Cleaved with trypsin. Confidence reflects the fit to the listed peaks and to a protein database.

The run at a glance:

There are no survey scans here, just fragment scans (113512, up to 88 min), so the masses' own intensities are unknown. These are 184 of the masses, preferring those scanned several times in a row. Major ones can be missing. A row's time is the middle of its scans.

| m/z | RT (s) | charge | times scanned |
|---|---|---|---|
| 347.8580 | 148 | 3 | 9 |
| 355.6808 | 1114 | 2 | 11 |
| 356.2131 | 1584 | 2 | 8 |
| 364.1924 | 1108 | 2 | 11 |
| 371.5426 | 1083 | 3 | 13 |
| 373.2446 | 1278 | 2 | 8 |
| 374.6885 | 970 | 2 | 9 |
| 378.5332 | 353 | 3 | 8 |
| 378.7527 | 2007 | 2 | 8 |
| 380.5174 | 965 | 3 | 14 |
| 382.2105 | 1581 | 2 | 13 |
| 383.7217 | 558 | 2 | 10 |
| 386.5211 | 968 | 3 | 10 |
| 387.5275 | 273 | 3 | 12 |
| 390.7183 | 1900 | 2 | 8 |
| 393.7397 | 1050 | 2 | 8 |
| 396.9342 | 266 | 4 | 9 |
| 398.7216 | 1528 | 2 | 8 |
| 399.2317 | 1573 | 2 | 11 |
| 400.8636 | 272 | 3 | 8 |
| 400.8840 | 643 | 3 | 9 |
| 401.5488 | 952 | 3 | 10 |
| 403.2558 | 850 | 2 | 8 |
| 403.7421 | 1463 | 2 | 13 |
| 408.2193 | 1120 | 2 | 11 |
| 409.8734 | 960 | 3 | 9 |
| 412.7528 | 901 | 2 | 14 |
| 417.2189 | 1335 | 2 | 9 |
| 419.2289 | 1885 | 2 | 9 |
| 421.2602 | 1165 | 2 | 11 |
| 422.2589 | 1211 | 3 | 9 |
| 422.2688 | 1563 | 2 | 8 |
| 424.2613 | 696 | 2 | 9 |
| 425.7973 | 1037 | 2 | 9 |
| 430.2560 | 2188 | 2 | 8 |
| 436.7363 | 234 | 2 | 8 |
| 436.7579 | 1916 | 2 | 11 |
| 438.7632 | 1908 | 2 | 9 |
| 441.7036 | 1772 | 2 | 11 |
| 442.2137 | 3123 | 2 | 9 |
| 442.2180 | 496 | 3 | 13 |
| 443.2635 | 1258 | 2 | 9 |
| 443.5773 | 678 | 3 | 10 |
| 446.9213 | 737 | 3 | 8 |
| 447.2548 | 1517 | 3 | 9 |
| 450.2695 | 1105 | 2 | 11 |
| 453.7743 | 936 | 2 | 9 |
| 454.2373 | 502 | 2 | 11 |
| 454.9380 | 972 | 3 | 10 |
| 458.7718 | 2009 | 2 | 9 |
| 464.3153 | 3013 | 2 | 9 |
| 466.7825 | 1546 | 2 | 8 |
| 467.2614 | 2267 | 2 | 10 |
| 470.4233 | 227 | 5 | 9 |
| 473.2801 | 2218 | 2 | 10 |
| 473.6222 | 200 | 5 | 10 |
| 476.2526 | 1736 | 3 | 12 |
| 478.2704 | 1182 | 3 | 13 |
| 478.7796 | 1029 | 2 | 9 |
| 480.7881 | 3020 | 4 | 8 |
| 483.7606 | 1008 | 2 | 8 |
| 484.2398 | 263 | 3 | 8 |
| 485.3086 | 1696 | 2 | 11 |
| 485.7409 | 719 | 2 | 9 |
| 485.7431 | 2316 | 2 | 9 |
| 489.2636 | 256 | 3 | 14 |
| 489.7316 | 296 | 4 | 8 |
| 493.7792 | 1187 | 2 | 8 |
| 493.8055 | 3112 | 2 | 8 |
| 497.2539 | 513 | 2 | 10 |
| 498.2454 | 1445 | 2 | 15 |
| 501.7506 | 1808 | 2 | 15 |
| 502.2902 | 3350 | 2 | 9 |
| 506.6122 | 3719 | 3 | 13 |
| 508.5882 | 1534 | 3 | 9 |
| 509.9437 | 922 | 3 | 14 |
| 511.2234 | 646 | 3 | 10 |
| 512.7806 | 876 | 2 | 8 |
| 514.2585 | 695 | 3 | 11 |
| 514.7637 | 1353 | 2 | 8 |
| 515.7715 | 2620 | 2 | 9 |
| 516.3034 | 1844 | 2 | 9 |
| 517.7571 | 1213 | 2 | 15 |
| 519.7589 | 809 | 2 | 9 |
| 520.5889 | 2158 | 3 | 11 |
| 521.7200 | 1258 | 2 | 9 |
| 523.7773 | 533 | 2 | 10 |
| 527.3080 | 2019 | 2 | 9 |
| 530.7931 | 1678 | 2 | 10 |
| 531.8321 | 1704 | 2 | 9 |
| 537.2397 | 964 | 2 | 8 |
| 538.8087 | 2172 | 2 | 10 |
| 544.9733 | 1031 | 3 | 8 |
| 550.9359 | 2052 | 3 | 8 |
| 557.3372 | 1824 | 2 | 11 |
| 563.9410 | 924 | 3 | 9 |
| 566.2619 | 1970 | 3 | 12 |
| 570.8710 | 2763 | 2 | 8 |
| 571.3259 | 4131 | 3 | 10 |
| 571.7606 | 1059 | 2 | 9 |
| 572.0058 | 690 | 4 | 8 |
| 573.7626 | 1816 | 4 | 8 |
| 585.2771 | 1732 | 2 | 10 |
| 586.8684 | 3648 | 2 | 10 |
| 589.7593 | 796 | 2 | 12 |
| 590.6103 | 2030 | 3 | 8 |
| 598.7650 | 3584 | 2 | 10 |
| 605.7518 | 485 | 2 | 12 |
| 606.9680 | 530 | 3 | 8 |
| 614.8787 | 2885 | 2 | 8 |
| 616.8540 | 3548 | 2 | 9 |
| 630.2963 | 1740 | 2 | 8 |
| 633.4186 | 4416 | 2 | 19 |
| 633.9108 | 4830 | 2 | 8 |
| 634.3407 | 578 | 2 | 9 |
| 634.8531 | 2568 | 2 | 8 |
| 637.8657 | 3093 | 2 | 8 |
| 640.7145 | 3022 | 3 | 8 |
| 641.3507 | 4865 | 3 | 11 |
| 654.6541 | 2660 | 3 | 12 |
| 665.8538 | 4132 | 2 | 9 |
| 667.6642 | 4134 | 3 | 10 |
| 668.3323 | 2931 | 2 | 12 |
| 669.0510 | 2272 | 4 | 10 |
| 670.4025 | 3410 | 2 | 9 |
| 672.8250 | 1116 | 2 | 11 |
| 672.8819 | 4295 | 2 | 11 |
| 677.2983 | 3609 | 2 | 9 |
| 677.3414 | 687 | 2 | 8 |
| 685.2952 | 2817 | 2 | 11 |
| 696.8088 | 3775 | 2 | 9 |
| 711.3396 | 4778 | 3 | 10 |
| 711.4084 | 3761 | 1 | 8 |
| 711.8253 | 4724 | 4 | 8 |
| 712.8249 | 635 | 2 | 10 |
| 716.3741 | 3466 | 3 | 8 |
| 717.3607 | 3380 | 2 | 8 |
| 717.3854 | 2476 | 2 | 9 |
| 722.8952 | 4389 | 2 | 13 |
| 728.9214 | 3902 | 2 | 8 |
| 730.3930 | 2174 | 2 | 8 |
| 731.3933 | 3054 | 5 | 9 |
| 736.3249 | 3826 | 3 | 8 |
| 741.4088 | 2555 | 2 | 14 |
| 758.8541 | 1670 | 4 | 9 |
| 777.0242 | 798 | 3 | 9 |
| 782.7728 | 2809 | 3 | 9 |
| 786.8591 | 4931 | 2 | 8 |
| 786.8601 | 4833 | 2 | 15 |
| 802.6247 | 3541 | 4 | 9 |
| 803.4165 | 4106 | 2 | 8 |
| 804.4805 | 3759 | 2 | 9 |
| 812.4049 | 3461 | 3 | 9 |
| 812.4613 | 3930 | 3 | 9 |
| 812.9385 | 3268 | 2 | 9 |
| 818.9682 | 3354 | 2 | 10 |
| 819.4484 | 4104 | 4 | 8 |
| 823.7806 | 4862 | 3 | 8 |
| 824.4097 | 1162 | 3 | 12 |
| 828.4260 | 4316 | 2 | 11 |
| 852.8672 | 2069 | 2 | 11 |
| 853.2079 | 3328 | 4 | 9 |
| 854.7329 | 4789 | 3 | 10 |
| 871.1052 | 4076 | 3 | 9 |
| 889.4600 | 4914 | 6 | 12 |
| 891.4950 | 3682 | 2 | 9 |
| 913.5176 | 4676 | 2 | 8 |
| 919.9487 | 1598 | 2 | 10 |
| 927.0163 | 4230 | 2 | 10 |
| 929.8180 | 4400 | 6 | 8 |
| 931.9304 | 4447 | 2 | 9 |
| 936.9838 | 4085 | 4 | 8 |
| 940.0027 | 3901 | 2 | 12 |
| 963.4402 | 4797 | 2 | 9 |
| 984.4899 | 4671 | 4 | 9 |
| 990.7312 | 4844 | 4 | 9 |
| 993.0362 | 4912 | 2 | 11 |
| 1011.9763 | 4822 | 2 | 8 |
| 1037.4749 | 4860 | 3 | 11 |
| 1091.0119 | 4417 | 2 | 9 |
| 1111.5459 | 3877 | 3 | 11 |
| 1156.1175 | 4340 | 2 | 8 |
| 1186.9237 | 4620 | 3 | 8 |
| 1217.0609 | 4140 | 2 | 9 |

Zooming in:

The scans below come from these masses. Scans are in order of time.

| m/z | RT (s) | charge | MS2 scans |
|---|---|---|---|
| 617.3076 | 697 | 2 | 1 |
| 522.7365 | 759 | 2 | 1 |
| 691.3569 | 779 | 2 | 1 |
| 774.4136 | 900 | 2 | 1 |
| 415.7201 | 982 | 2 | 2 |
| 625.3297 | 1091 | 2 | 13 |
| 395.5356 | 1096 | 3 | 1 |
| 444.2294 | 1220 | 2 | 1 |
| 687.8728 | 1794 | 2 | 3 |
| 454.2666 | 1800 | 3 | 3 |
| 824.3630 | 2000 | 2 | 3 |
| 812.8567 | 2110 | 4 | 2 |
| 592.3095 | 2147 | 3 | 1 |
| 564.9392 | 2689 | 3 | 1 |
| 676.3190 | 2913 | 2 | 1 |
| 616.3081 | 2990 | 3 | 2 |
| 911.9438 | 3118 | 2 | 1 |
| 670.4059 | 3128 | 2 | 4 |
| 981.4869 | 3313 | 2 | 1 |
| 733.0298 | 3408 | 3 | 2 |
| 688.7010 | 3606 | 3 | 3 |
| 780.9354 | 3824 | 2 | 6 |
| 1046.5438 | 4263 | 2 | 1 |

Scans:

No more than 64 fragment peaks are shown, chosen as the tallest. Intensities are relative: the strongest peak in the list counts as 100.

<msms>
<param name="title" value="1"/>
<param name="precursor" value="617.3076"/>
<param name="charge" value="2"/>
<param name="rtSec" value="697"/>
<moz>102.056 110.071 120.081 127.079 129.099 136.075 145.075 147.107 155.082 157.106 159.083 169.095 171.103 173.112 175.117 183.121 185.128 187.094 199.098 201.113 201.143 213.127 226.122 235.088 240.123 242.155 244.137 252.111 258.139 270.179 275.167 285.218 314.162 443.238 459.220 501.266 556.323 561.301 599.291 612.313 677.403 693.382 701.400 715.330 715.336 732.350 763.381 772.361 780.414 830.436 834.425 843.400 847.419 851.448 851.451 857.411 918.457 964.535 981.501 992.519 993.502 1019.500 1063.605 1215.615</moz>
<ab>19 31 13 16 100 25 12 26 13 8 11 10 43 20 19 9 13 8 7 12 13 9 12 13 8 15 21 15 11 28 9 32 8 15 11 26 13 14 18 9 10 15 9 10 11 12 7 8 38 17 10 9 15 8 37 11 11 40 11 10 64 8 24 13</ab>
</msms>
Assignment: not identified

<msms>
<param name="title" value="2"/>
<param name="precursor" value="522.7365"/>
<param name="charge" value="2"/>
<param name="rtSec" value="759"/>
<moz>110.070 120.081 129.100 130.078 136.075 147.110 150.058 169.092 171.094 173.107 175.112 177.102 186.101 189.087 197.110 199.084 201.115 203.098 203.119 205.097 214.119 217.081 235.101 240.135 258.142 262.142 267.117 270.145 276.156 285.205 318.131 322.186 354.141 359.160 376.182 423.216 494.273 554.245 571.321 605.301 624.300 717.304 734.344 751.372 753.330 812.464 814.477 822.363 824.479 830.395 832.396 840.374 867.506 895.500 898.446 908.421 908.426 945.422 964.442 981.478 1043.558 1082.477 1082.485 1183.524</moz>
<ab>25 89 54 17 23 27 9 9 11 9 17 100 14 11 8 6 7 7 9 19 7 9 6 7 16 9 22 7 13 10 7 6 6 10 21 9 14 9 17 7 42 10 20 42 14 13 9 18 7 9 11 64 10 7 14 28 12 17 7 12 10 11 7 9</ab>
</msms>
Assignment: GFSETFNDK
Confidence: firm, 99%
Fragment assignments: {"120.081": "imm F", "147.110": "y1", "177.102": "a2", "205.097": "b2", "262.142": "y2", "318.131": "SET internal", "359.160": "y3-NH3", "376.182": "y3", "624.300": "y5", "753.330": "y6", "822.363": "y7-H2O", "840.374": "y7"}

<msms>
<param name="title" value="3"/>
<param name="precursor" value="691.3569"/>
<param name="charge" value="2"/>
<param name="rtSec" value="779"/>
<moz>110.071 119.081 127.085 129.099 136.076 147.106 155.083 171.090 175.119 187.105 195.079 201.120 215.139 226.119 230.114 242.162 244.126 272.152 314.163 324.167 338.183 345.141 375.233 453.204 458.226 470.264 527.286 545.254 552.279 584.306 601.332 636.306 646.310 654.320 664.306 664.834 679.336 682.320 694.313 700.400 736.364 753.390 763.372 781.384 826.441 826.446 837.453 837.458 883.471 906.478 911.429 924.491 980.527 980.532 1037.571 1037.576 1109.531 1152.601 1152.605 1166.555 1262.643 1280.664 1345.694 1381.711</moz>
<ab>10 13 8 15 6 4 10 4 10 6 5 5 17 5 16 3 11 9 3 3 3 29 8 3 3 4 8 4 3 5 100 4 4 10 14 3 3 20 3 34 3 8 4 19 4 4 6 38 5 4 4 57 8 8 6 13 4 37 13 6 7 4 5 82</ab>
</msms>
Assignment: TQDLSHVPESIR
Confidence: firm, 99%
Fragment assignments: {"110.071": "imm H", "175.119": "y1", "230.114": "b2", "324.167": "SHV internal", "338.183": "LSH internal", "345.141": "b3", "375.233": "y3", "458.226": "b4", "545.254": "b5", "584.306": "y5-NH3", "601.332": "y5", "654.320": "a6", "664.306": "b6-H2O", "682.320": "b6", "700.400": "y6", "753.390": "a7", "763.372": "b7-H2O", "781.384": "b7", "837.458": "y7", "906.478": "y8-H2O", "924.491": "y8", "1037.576": "y9", "1152.601": "y10", "1262.643": "y11-H2O", "1280.664": "y11", "1381.711": "precursor"}

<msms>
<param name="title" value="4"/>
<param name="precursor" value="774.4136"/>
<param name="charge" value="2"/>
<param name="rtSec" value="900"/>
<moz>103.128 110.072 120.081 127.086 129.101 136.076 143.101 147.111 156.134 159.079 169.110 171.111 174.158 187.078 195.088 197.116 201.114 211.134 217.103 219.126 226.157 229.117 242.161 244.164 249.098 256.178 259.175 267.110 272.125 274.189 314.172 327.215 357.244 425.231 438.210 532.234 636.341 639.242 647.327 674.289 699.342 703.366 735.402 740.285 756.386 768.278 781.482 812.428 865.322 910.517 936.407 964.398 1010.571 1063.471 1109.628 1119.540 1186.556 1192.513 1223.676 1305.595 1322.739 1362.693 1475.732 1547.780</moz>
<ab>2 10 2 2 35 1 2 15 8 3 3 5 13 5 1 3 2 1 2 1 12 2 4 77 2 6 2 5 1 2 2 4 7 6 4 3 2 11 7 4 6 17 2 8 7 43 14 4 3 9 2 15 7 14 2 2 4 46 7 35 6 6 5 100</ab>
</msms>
Assignment: SHVNVVVIGHVDSGK as its M+1 isotope
Confidence: tentative, 45%
Fragment assignments: {"110.072": "imm H", "129.101": "y1-H2O", "147.111": "y1", "438.210": "b4", "636.341": "b6", "699.342": "y7", "735.402": "b7", "812.428": "y8", "1010.571": "y10", "1109.628": "y11", "1223.676": "y12", "1322.739": "y13"}

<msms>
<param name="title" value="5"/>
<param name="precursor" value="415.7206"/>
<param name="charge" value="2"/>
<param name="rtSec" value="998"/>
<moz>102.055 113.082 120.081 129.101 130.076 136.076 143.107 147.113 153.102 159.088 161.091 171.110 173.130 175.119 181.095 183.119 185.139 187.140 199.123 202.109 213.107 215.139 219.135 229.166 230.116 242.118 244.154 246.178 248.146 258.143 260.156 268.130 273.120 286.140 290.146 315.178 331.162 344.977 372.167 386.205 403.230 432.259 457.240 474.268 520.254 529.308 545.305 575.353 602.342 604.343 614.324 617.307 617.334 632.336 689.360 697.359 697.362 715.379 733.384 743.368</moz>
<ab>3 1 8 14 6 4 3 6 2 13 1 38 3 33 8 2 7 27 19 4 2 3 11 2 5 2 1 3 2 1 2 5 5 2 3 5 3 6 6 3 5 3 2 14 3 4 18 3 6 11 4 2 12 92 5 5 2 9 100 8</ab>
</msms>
Assignment: PTSAAIDR
Confidence: firm, 99%
Fragment assignments: {"171.110": "a2", "175.119": "y1", "181.095": "b2-H2O", "258.143": "a3", "268.130": "b3-H2O", "273.120": "y2-NH3", "286.140": "b3", "290.146": "y2", "331.162": "TSAA internal", "386.205": "y3-NH3", "403.230": "y3", "457.240": "y4-NH3", "474.268": "y4", "545.305": "y5", "614.324": "y6-H2O", "632.336": "y6", "715.379": "y7-H2O", "733.384": "y7"}

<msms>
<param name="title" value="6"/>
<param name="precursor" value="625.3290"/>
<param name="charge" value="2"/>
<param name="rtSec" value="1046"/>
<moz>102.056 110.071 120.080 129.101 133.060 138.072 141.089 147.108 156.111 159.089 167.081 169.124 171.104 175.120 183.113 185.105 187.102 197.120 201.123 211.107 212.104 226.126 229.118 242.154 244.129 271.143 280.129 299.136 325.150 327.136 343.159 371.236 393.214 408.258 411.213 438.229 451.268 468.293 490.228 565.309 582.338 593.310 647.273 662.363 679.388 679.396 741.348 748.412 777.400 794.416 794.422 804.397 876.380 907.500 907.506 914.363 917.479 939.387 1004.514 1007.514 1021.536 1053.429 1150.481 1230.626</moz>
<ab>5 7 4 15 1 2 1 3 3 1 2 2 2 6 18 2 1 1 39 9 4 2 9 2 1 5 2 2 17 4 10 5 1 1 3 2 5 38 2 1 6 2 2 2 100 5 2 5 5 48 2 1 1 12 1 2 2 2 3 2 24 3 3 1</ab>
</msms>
Assignment: EVNLDPNPPVR
Confidence: firm, 99%
Fragment assignments: {"102.056": "a1", "175.120": "y1", "201.123": "a2", "211.107": "b2-H2O", "212.104": "PN internal", "229.118": "b2", "325.150": "b3-H2O", "343.159": "b3", "371.236": "y3", "438.229": "b4-H2O", "451.268": "y4-NH3", "468.293": "y4", "565.309": "y5-NH3", "582.338": "y5", "662.363": "y6-NH3", "679.388": "y6", "777.400": "y7-NH3", "794.416": "y7", "907.500": "y8", "1004.514": "y9-NH3", "1021.536": "y9"}

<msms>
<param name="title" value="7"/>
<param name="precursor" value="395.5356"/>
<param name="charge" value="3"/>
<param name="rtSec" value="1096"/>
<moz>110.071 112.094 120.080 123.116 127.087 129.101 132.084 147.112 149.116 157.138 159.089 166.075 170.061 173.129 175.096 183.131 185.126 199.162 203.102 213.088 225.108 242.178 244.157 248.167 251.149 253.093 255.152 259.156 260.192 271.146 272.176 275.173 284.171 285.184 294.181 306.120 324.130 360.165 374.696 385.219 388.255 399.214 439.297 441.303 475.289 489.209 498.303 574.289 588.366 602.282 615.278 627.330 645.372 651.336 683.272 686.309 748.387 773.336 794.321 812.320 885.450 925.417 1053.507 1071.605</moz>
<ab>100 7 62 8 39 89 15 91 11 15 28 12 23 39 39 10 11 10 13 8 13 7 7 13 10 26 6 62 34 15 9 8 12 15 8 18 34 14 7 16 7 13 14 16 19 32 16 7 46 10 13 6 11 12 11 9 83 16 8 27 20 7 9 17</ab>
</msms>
Assignment: LADHPDFELK
Confidence: firm, 98%
Fragment assignments: {"110.071": "imm H", "120.080": "imm F", "129.101": "y1-H2O", "147.112": "y1", "185.126": "b2", "260.192": "y2", "324.130": "ADH internal", "374.696": "y6²⁺", "602.282": "PDFEL internal", "651.336": "y5", "748.387": "y6", "885.450": "y7", "925.417": "b8", "1053.507": "y9-H2O"}

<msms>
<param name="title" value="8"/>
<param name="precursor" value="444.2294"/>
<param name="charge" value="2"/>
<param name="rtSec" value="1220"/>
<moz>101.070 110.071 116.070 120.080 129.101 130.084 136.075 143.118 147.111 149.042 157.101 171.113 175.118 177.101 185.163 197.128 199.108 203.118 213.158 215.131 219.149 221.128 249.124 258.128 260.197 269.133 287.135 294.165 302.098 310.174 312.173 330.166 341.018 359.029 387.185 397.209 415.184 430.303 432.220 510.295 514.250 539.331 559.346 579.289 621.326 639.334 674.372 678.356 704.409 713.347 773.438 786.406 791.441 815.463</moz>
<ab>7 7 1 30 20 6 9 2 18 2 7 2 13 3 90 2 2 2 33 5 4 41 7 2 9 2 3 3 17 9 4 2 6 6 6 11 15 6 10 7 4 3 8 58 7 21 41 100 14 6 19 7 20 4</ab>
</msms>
Assignment: TFEISYK
Confidence: firm, 99%
Fragment assignments: {"120.080": "imm F", "129.101": "y1-H2O", "130.084": "y1-NH3", "136.075": "imm Y", "147.111": "y1", "221.128": "a2", "249.124": "b2", "310.174": "y2", "330.166": "EIS internal", "397.209": "y3", "510.295": "y4", "621.326": "y5-H2O", "639.334": "y5", "786.406": "y6"}
Probably mixed in: LVDEGLIK (2+), giving b2 213.158, y2 260.197, y4 430.303, b5 514.250, y5 559.346, y6 674.372, y7 773.438

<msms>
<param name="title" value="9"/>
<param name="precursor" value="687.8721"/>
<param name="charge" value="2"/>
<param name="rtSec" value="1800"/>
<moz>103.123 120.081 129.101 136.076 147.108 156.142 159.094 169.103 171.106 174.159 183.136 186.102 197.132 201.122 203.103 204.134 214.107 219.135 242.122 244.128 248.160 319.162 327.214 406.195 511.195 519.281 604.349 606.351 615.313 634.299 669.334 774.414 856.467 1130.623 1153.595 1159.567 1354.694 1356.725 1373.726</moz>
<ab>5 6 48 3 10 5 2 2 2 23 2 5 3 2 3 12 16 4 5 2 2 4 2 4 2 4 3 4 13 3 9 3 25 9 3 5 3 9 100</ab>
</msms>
Assignment: RPQFVIDISDGK
Confidence: good, 90%
Fragment assignments: {"120.081": "imm F", "129.101": "y1-H2O", "204.134": "y2", "319.162": "y3", "406.195": "y4", "519.281": "y5", "634.299": "y6", "856.467": "b7", "1153.595": "b10-H2O"}

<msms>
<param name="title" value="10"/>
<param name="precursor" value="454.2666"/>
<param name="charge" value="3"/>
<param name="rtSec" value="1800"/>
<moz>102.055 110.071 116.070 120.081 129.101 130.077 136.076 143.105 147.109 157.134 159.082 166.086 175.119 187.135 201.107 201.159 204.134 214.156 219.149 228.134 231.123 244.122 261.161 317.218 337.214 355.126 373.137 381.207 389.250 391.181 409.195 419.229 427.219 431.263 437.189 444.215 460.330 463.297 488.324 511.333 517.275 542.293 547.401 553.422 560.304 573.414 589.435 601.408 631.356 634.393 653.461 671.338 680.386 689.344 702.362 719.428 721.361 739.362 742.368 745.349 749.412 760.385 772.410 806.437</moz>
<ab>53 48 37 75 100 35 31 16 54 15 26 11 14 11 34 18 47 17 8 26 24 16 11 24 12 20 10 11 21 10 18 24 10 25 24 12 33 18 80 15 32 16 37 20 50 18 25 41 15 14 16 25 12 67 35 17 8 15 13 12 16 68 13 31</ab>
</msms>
Assignment: KIFVLAEENLGK
Confidence: firm, 99%
Fragment assignments: {"102.055": "imm E", "120.081": "imm F", "129.101": "y1-H2O", "204.134": "y2", "317.218": "y3", "355.126": "EEN-H2O internal", "373.137": "EEN internal", "389.250": "b3", "431.263": "y4", "460.330": "a4", "488.324": "b4", "542.293": "y5-H2O", "560.304": "y5", "573.414": "a5", "601.408": "b5", "671.338": "y6-H2O", "689.344": "y6", "742.368": "y7-H2O", "760.385": "y7"}

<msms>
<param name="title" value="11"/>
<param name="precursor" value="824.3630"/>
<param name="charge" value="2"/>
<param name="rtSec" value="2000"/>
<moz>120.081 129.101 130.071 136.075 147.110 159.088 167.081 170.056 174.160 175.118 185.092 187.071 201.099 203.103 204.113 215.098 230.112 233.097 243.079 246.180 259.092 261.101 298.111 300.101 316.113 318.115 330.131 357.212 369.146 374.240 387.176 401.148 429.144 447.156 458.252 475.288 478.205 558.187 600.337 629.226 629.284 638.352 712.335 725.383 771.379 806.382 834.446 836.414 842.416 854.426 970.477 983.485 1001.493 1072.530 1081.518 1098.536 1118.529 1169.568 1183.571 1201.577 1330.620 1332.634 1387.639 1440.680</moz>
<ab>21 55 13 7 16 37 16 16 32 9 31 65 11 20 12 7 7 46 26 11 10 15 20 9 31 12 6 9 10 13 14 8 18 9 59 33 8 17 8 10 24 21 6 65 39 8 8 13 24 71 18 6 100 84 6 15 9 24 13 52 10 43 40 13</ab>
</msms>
Assignment: EMGEEAFESYTQVK
Confidence: firm, 99%
Fragment assignments: {"120.081": "imm F", "136.075": "imm Y", "187.071": "GE internal", "230.112": "TQ internal", "233.097": "a2", "243.079": "b2-H2O", "246.180": "y2", "259.092": "EE internal", "300.101": "b3-H2O", "316.113": "GEE internal", "318.115": "b3", "330.131": "EEA internal", "357.212": "y3-NH3", "374.240": "y3", "429.144": "b4-H2O", "447.156": "b4", "475.288": "y4", "558.187": "b5-H2O", "629.226": "b6-H2O", "638.352": "y5", "725.383": "y6", "836.414": "y7-H2O", "854.426": "y7", "983.485": "y8-H2O", "1001.493": "y8", "1072.530": "y9", "1183.571": "y10-H2O", "1201.577": "y10", "1330.620": "y11", "1387.639": "y12"}

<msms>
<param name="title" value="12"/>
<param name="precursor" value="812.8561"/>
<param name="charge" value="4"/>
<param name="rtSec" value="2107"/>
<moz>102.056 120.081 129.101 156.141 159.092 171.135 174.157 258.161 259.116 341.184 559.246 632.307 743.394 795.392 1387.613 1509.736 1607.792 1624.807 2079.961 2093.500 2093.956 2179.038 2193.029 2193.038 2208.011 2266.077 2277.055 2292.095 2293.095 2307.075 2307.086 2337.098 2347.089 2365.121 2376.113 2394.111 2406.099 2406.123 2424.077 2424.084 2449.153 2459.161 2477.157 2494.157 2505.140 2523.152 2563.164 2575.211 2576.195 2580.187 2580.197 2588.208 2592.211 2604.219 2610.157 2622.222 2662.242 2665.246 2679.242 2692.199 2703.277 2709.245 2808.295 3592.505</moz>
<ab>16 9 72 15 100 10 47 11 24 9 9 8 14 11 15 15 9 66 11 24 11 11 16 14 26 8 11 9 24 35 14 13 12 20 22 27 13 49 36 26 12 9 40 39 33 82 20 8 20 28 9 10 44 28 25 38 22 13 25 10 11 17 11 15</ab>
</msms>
Assignment: unassigned

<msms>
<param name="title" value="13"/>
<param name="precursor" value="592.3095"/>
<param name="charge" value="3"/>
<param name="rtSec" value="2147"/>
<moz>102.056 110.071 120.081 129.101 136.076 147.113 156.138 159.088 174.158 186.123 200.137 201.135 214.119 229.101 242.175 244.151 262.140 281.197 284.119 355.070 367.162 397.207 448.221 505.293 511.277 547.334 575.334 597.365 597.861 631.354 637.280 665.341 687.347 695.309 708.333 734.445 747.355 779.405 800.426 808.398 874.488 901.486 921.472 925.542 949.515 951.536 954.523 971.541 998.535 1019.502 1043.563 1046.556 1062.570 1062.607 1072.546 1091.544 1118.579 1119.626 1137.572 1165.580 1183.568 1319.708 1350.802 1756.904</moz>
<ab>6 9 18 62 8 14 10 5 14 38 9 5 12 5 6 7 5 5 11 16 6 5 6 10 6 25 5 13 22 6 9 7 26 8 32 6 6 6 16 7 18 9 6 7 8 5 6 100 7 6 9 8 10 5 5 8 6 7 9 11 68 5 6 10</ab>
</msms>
Assignment: QVNNAEGILKPYWDK
Confidence: good, 90%
Fragment assignments: {"102.056": "imm E", "136.076": "imm Y", "147.113": "y1", "200.137": "a2", "262.140": "y2", "448.221": "y3", "695.309": "b7-H2O", "708.333": "y5", "808.398": "b8-H2O", "921.472": "b9-H2O", "949.515": "y7", "1062.607": "y8", "1119.626": "y9", "1319.708": "y11"}

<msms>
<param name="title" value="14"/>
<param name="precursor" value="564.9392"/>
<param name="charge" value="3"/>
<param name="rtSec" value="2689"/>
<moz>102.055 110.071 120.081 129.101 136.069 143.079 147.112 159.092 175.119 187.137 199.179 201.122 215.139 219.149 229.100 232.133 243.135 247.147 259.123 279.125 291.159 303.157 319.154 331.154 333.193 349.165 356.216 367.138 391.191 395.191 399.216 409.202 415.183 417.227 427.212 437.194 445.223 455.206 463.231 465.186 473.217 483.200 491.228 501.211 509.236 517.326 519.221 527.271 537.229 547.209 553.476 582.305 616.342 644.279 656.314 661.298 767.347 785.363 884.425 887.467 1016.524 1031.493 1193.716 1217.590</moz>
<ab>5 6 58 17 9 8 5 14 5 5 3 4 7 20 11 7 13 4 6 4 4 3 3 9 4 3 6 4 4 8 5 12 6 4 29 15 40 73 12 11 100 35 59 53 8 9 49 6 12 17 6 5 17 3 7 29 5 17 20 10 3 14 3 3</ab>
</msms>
Assignment: FVNNWFVEEGHWK as its M+1 isotope
Confidence: firm, 99%
Fragment assignments: {"102.055": "imm E", "110.071": "imm H", "120.081": "imm F", "129.101": "y1-H2O", "147.112": "y1", "159.092": "imm W", "219.149": "a2", "247.147": "b2", "333.193": "y2", "415.183": "VEEG internal", "527.271": "y4", "644.279": "b5-NH3", "656.314": "y5", "661.298": "b5", "767.347": "y6-H2O", "785.363": "y6", "884.425": "y7", "1031.493": "y8", "1217.590": "y9"}

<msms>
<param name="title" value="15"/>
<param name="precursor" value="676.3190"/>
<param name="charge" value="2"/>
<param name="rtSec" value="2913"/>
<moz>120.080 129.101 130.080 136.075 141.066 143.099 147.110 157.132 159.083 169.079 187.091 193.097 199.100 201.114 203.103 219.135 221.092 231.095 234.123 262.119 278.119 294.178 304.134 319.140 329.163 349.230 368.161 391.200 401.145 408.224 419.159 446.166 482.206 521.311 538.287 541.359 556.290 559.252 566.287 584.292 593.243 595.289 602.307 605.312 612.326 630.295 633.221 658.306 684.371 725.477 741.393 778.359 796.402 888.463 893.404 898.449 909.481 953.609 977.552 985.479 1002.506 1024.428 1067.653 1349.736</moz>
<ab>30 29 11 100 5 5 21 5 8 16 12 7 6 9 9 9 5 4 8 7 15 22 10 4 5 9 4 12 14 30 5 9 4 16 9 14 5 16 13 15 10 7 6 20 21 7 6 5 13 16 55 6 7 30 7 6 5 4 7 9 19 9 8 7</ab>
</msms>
Assignment: EGYNFGYINFK
Confidence: firm, 99%
Fragment assignments: {"120.080": "imm F", "129.101": "y1-H2O", "136.075": "imm Y", "147.110": "y1", "193.097": "GY-CO internal", "221.092": "GY internal", "234.123": "NF-CO internal", "262.119": "NF internal", "294.178": "y2", "319.140": "NFG internal", "368.161": "FGY internal", "391.200": "y3-NH3", "408.224": "y3", "446.166": "b4-H2O", "482.206": "GYNF internal", "521.311": "y4", "593.243": "b5-H2O", "684.371": "y5", "741.393": "y6", "888.463": "y7", "985.479": "y8-NH3", "1002.506": "y8"}

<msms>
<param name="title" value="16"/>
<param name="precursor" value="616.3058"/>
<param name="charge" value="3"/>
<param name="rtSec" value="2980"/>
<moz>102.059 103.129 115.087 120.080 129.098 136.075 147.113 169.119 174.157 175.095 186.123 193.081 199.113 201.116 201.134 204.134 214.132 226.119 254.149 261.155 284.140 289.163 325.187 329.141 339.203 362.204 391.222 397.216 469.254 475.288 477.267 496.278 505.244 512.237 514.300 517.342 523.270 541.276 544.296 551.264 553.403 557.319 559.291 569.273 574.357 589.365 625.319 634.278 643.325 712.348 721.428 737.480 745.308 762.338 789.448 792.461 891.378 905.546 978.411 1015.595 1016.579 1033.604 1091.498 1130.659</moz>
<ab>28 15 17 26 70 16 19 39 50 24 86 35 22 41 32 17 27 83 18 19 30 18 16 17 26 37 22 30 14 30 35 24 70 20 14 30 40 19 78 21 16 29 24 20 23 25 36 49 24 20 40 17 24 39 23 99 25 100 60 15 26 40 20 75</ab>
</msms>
Assignment: LSLAEEILSEQESENR
Confidence: firm, 99%
Fragment assignments: {"289.163": "y2", "496.278": "b5-H2O", "625.319": "b6-H2O", "634.278": "y5", "643.325": "b6", "745.308": "y6-NH3", "762.338": "y6", "891.378": "y7", "978.411": "y8", "1091.498": "y9"}
Probably mixed in: VPQIAFVITGGK (2+), giving y1 147.113, y2 204.134, y3 261.155, b3 325.187, y4 362.204, y5 475.288, y6 574.357, y7 721.428, y8 792.461, y9 905.546, y10 1033.604, y11 1130.659

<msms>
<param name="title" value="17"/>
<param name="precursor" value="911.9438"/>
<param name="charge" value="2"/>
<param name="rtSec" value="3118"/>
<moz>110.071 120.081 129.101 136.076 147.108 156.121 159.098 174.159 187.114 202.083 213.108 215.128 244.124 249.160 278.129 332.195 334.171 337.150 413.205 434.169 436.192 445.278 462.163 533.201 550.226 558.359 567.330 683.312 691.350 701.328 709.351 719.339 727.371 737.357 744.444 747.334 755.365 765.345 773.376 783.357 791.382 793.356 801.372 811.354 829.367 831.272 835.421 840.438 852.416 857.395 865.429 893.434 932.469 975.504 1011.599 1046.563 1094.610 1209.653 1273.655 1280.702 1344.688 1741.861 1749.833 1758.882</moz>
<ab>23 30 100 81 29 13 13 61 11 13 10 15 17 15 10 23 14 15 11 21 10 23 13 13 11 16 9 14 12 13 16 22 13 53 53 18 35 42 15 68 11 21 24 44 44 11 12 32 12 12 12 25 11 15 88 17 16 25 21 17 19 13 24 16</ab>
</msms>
Assignment: SGGYNADM(ox)PAVWLLNAK
Confidence: firm, 99%
Fragment assignments: {"129.101": "y1-H2O", "136.076": "imm Y", "202.083": "b3", "332.195": "y3", "445.278": "y4", "462.163": "b5-NH3", "533.201": "b6-NH3", "550.226": "b6", "558.359": "y5", "567.330": "PAVWL internal", "744.444": "y6", "1011.599": "y9", "1273.655": "y11", "1280.702": "y12-CH4SO", "1344.688": "y12"}

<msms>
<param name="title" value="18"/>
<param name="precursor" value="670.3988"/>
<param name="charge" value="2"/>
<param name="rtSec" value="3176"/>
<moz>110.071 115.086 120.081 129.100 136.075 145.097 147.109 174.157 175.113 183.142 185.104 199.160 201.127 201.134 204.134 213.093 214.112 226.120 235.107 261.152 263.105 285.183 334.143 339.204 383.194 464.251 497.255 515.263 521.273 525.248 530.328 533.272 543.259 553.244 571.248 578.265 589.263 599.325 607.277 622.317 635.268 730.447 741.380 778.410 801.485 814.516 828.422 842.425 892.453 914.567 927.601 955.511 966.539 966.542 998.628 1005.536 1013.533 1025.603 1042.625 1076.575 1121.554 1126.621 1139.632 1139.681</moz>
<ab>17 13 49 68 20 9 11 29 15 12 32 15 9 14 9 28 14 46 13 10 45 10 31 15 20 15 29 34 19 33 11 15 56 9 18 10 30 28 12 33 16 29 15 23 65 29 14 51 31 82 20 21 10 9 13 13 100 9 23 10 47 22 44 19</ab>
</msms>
Assignment: LSPQLATVLLER
Confidence: firm, 99%
Fragment assignments: {"201.127": "b2", "530.328": "y4", "730.447": "y6", "801.485": "y7", "914.567": "y8", "1025.603": "y9-NH3", "1042.625": "y9", "1139.681": "y10"}

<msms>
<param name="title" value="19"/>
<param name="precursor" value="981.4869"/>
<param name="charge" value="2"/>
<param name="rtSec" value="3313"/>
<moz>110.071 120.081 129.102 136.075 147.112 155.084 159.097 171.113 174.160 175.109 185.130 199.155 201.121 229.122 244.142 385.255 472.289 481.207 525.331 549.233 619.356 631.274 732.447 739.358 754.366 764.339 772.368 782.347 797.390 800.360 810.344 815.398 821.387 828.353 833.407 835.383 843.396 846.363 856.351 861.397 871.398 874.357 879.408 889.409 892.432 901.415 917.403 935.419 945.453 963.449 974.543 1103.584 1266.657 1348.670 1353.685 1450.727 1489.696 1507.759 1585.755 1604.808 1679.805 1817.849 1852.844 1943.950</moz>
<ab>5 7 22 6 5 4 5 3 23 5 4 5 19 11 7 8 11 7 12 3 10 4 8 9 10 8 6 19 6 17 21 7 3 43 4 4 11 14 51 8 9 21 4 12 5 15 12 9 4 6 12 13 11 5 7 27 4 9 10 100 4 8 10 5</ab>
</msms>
Assignment: DIEPGPSYENQLFSPLR
Confidence: firm, 99%
Fragment assignments: {"120.081": "imm F", "136.075": "imm Y", "201.121": "a2", "229.122": "b2", "385.255": "y3", "472.289": "y4", "619.356": "y5", "631.274": "PGPSYE internal", "732.447": "y6", "974.543": "y8", "1103.584": "y9", "1266.657": "y10", "1353.685": "y11", "1450.727": "y12", "1507.759": "y13", "1604.808": "y14"}

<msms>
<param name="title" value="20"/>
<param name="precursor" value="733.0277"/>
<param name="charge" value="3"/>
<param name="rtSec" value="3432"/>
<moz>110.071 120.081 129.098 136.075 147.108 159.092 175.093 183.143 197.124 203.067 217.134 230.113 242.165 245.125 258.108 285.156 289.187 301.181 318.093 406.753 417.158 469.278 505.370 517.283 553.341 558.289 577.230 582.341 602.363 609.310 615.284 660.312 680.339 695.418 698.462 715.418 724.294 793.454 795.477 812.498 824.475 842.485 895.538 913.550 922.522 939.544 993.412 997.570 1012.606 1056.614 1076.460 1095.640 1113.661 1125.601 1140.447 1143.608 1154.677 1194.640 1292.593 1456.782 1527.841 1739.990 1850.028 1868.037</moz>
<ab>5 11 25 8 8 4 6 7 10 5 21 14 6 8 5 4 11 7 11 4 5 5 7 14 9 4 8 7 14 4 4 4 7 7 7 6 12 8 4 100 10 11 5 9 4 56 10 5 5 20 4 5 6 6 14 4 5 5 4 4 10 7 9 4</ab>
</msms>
Assignment: unknown

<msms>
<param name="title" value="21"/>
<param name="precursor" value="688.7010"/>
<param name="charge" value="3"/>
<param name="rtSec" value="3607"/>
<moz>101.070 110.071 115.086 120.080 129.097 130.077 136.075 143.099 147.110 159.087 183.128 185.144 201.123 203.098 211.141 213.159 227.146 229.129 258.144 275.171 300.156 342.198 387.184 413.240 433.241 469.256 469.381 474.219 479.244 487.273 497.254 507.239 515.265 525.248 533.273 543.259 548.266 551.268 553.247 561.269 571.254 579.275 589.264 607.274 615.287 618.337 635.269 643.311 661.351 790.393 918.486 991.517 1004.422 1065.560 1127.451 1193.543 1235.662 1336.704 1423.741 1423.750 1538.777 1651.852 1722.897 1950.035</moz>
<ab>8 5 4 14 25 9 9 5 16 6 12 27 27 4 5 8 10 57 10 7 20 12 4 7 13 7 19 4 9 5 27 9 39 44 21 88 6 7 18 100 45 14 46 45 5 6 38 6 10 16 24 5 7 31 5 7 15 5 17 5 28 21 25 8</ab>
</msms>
Assignment: IDIAIDSTGIFKELDSAQK
Confidence: firm, 99%
Fragment assignments: {"101.070": "imm Q", "120.080": "imm F", "147.110": "y1", "201.123": "a2", "258.144": "y2-NH3", "275.171": "y2", "300.156": "DIA internal", "342.198": "b3", "387.184": "y7-NH3²⁺", "413.240": "b4", "433.241": "y4", "548.266": "y5", "618.337": "y11²⁺", "661.351": "y6", "790.393": "y7", "918.486": "y8", "1065.560": "y9", "1235.662": "y11", "1336.704": "y12", "1423.741": "y13", "1538.777": "y14", "1651.852": "y15", "1722.897": "y16"}

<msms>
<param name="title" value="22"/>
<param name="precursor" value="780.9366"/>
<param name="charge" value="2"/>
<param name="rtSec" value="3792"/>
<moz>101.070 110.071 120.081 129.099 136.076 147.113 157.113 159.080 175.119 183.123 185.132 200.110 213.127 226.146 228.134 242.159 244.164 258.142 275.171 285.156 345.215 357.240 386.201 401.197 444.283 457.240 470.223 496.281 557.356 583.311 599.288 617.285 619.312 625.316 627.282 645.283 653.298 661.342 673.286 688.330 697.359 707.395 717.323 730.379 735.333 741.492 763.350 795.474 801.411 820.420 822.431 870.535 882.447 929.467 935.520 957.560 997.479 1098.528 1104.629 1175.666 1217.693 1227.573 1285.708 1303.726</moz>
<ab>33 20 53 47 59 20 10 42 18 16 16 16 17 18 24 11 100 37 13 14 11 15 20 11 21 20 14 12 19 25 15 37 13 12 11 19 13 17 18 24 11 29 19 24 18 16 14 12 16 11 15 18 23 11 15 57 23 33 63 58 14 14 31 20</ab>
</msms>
Assignment: TGVQAFSEALLSIPK
Confidence: firm, 99%
Fragment assignments: {"101.070": "imm Q", "120.081": "imm F", "147.113": "y1", "244.164": "y2", "258.142": "b3", "285.156": "GVQ internal", "386.201": "b4", "444.283": "y4", "457.240": "b5", "557.356": "y5", "741.492": "y7", "870.535": "y8", "957.560": "y9", "1104.629": "y10", "1175.666": "y11", "1285.708": "y12-H2O", "1303.726": "y12"}

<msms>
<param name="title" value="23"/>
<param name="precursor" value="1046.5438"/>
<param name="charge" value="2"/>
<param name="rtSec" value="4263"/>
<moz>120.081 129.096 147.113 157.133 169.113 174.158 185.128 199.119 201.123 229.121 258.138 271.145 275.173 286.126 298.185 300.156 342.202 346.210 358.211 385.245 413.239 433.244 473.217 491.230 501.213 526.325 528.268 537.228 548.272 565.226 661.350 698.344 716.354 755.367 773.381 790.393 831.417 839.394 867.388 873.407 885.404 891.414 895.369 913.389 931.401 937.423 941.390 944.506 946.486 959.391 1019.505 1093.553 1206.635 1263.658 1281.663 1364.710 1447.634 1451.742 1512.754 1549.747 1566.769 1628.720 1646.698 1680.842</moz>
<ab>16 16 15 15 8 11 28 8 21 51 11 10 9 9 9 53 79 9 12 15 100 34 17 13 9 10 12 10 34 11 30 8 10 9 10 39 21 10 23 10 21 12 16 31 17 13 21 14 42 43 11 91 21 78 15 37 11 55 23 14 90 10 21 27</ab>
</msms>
Relative to scan 21, this peptide measures about 27.99 Da heavier. Recurring here: scan 21's b3, b4, y1, y2, y4, y5, y6 and y7. Shifted by that mass: scan 21's y8 to 946.486, y9 to 1093.553, y11 to 1263.658, y12 to 1364.710, y13 to 1451.742.
Assignment: IDIAIDSTGIFK(fo)ELDSAQK
Confidence: good, 90%
Fragment assignments: {"120.081": "imm F", "147.113": "y1", "157.133": "IA-CO internal", "185.128": "IA internal", "201.123": "a2", "229.121": "b2", "275.173": "y2", "300.156": "DIA internal", "342.202": "b3", "346.210": "y3", "385.245": "a4", "413.239": "b4", "433.244": "y4", "526.325": "b5", "548.272": "y5", "661.350": "y6", "790.393": "y7", "831.417": "y15-H2O²⁺", "946.486": "y8", "1093.553": "y9", "1206.635": "y10", "1263.658": "y11", "1364.710": "y12", "1451.742": "y13", "1549.747": "y14-NH3", "1566.769": "y14"}

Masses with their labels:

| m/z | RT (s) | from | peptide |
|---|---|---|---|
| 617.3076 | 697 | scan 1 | unlabelled |
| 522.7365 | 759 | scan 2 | GFSETFNDK |
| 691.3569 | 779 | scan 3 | TQDLSHVPESIR |
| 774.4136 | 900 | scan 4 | SHVNVVVIGHVDSGK as its M+1 isotope (only a guess) |
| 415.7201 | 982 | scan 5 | PTSAAIDR |
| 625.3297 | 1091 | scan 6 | EVNLDPNPPVR |
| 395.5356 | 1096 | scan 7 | LADHPDFELK |
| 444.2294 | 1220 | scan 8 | TFEISYK |
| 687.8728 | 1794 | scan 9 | RPQFVIDISDGK |
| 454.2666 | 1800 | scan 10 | KIFVLAEENLGK |
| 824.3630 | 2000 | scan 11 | EMGEEAFESYTQVK |
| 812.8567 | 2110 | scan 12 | unlabelled |
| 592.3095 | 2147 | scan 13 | QVNNAEGILKPYWDK |
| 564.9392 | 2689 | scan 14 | FVNNWFVEEGHWK as its M+1 isotope |
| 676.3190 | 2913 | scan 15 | EGYNFGYINFK |
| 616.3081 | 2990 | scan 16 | LSLAEEILSEQESENR |
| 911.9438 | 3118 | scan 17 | SGGYNADM(ox)PAVWLLNAK |
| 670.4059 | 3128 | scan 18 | LSPQLATVLLER |
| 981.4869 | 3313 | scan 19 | DIEPGPSYENQLFSPLR |
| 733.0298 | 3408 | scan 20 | unlabelled |
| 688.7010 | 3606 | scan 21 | IDIAIDSTGIFKELDSAQK |
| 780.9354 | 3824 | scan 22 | TGVQAFSEALLSIPK |
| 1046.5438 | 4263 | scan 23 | IDIAIDSTGIFK(fo)ELDSAQK |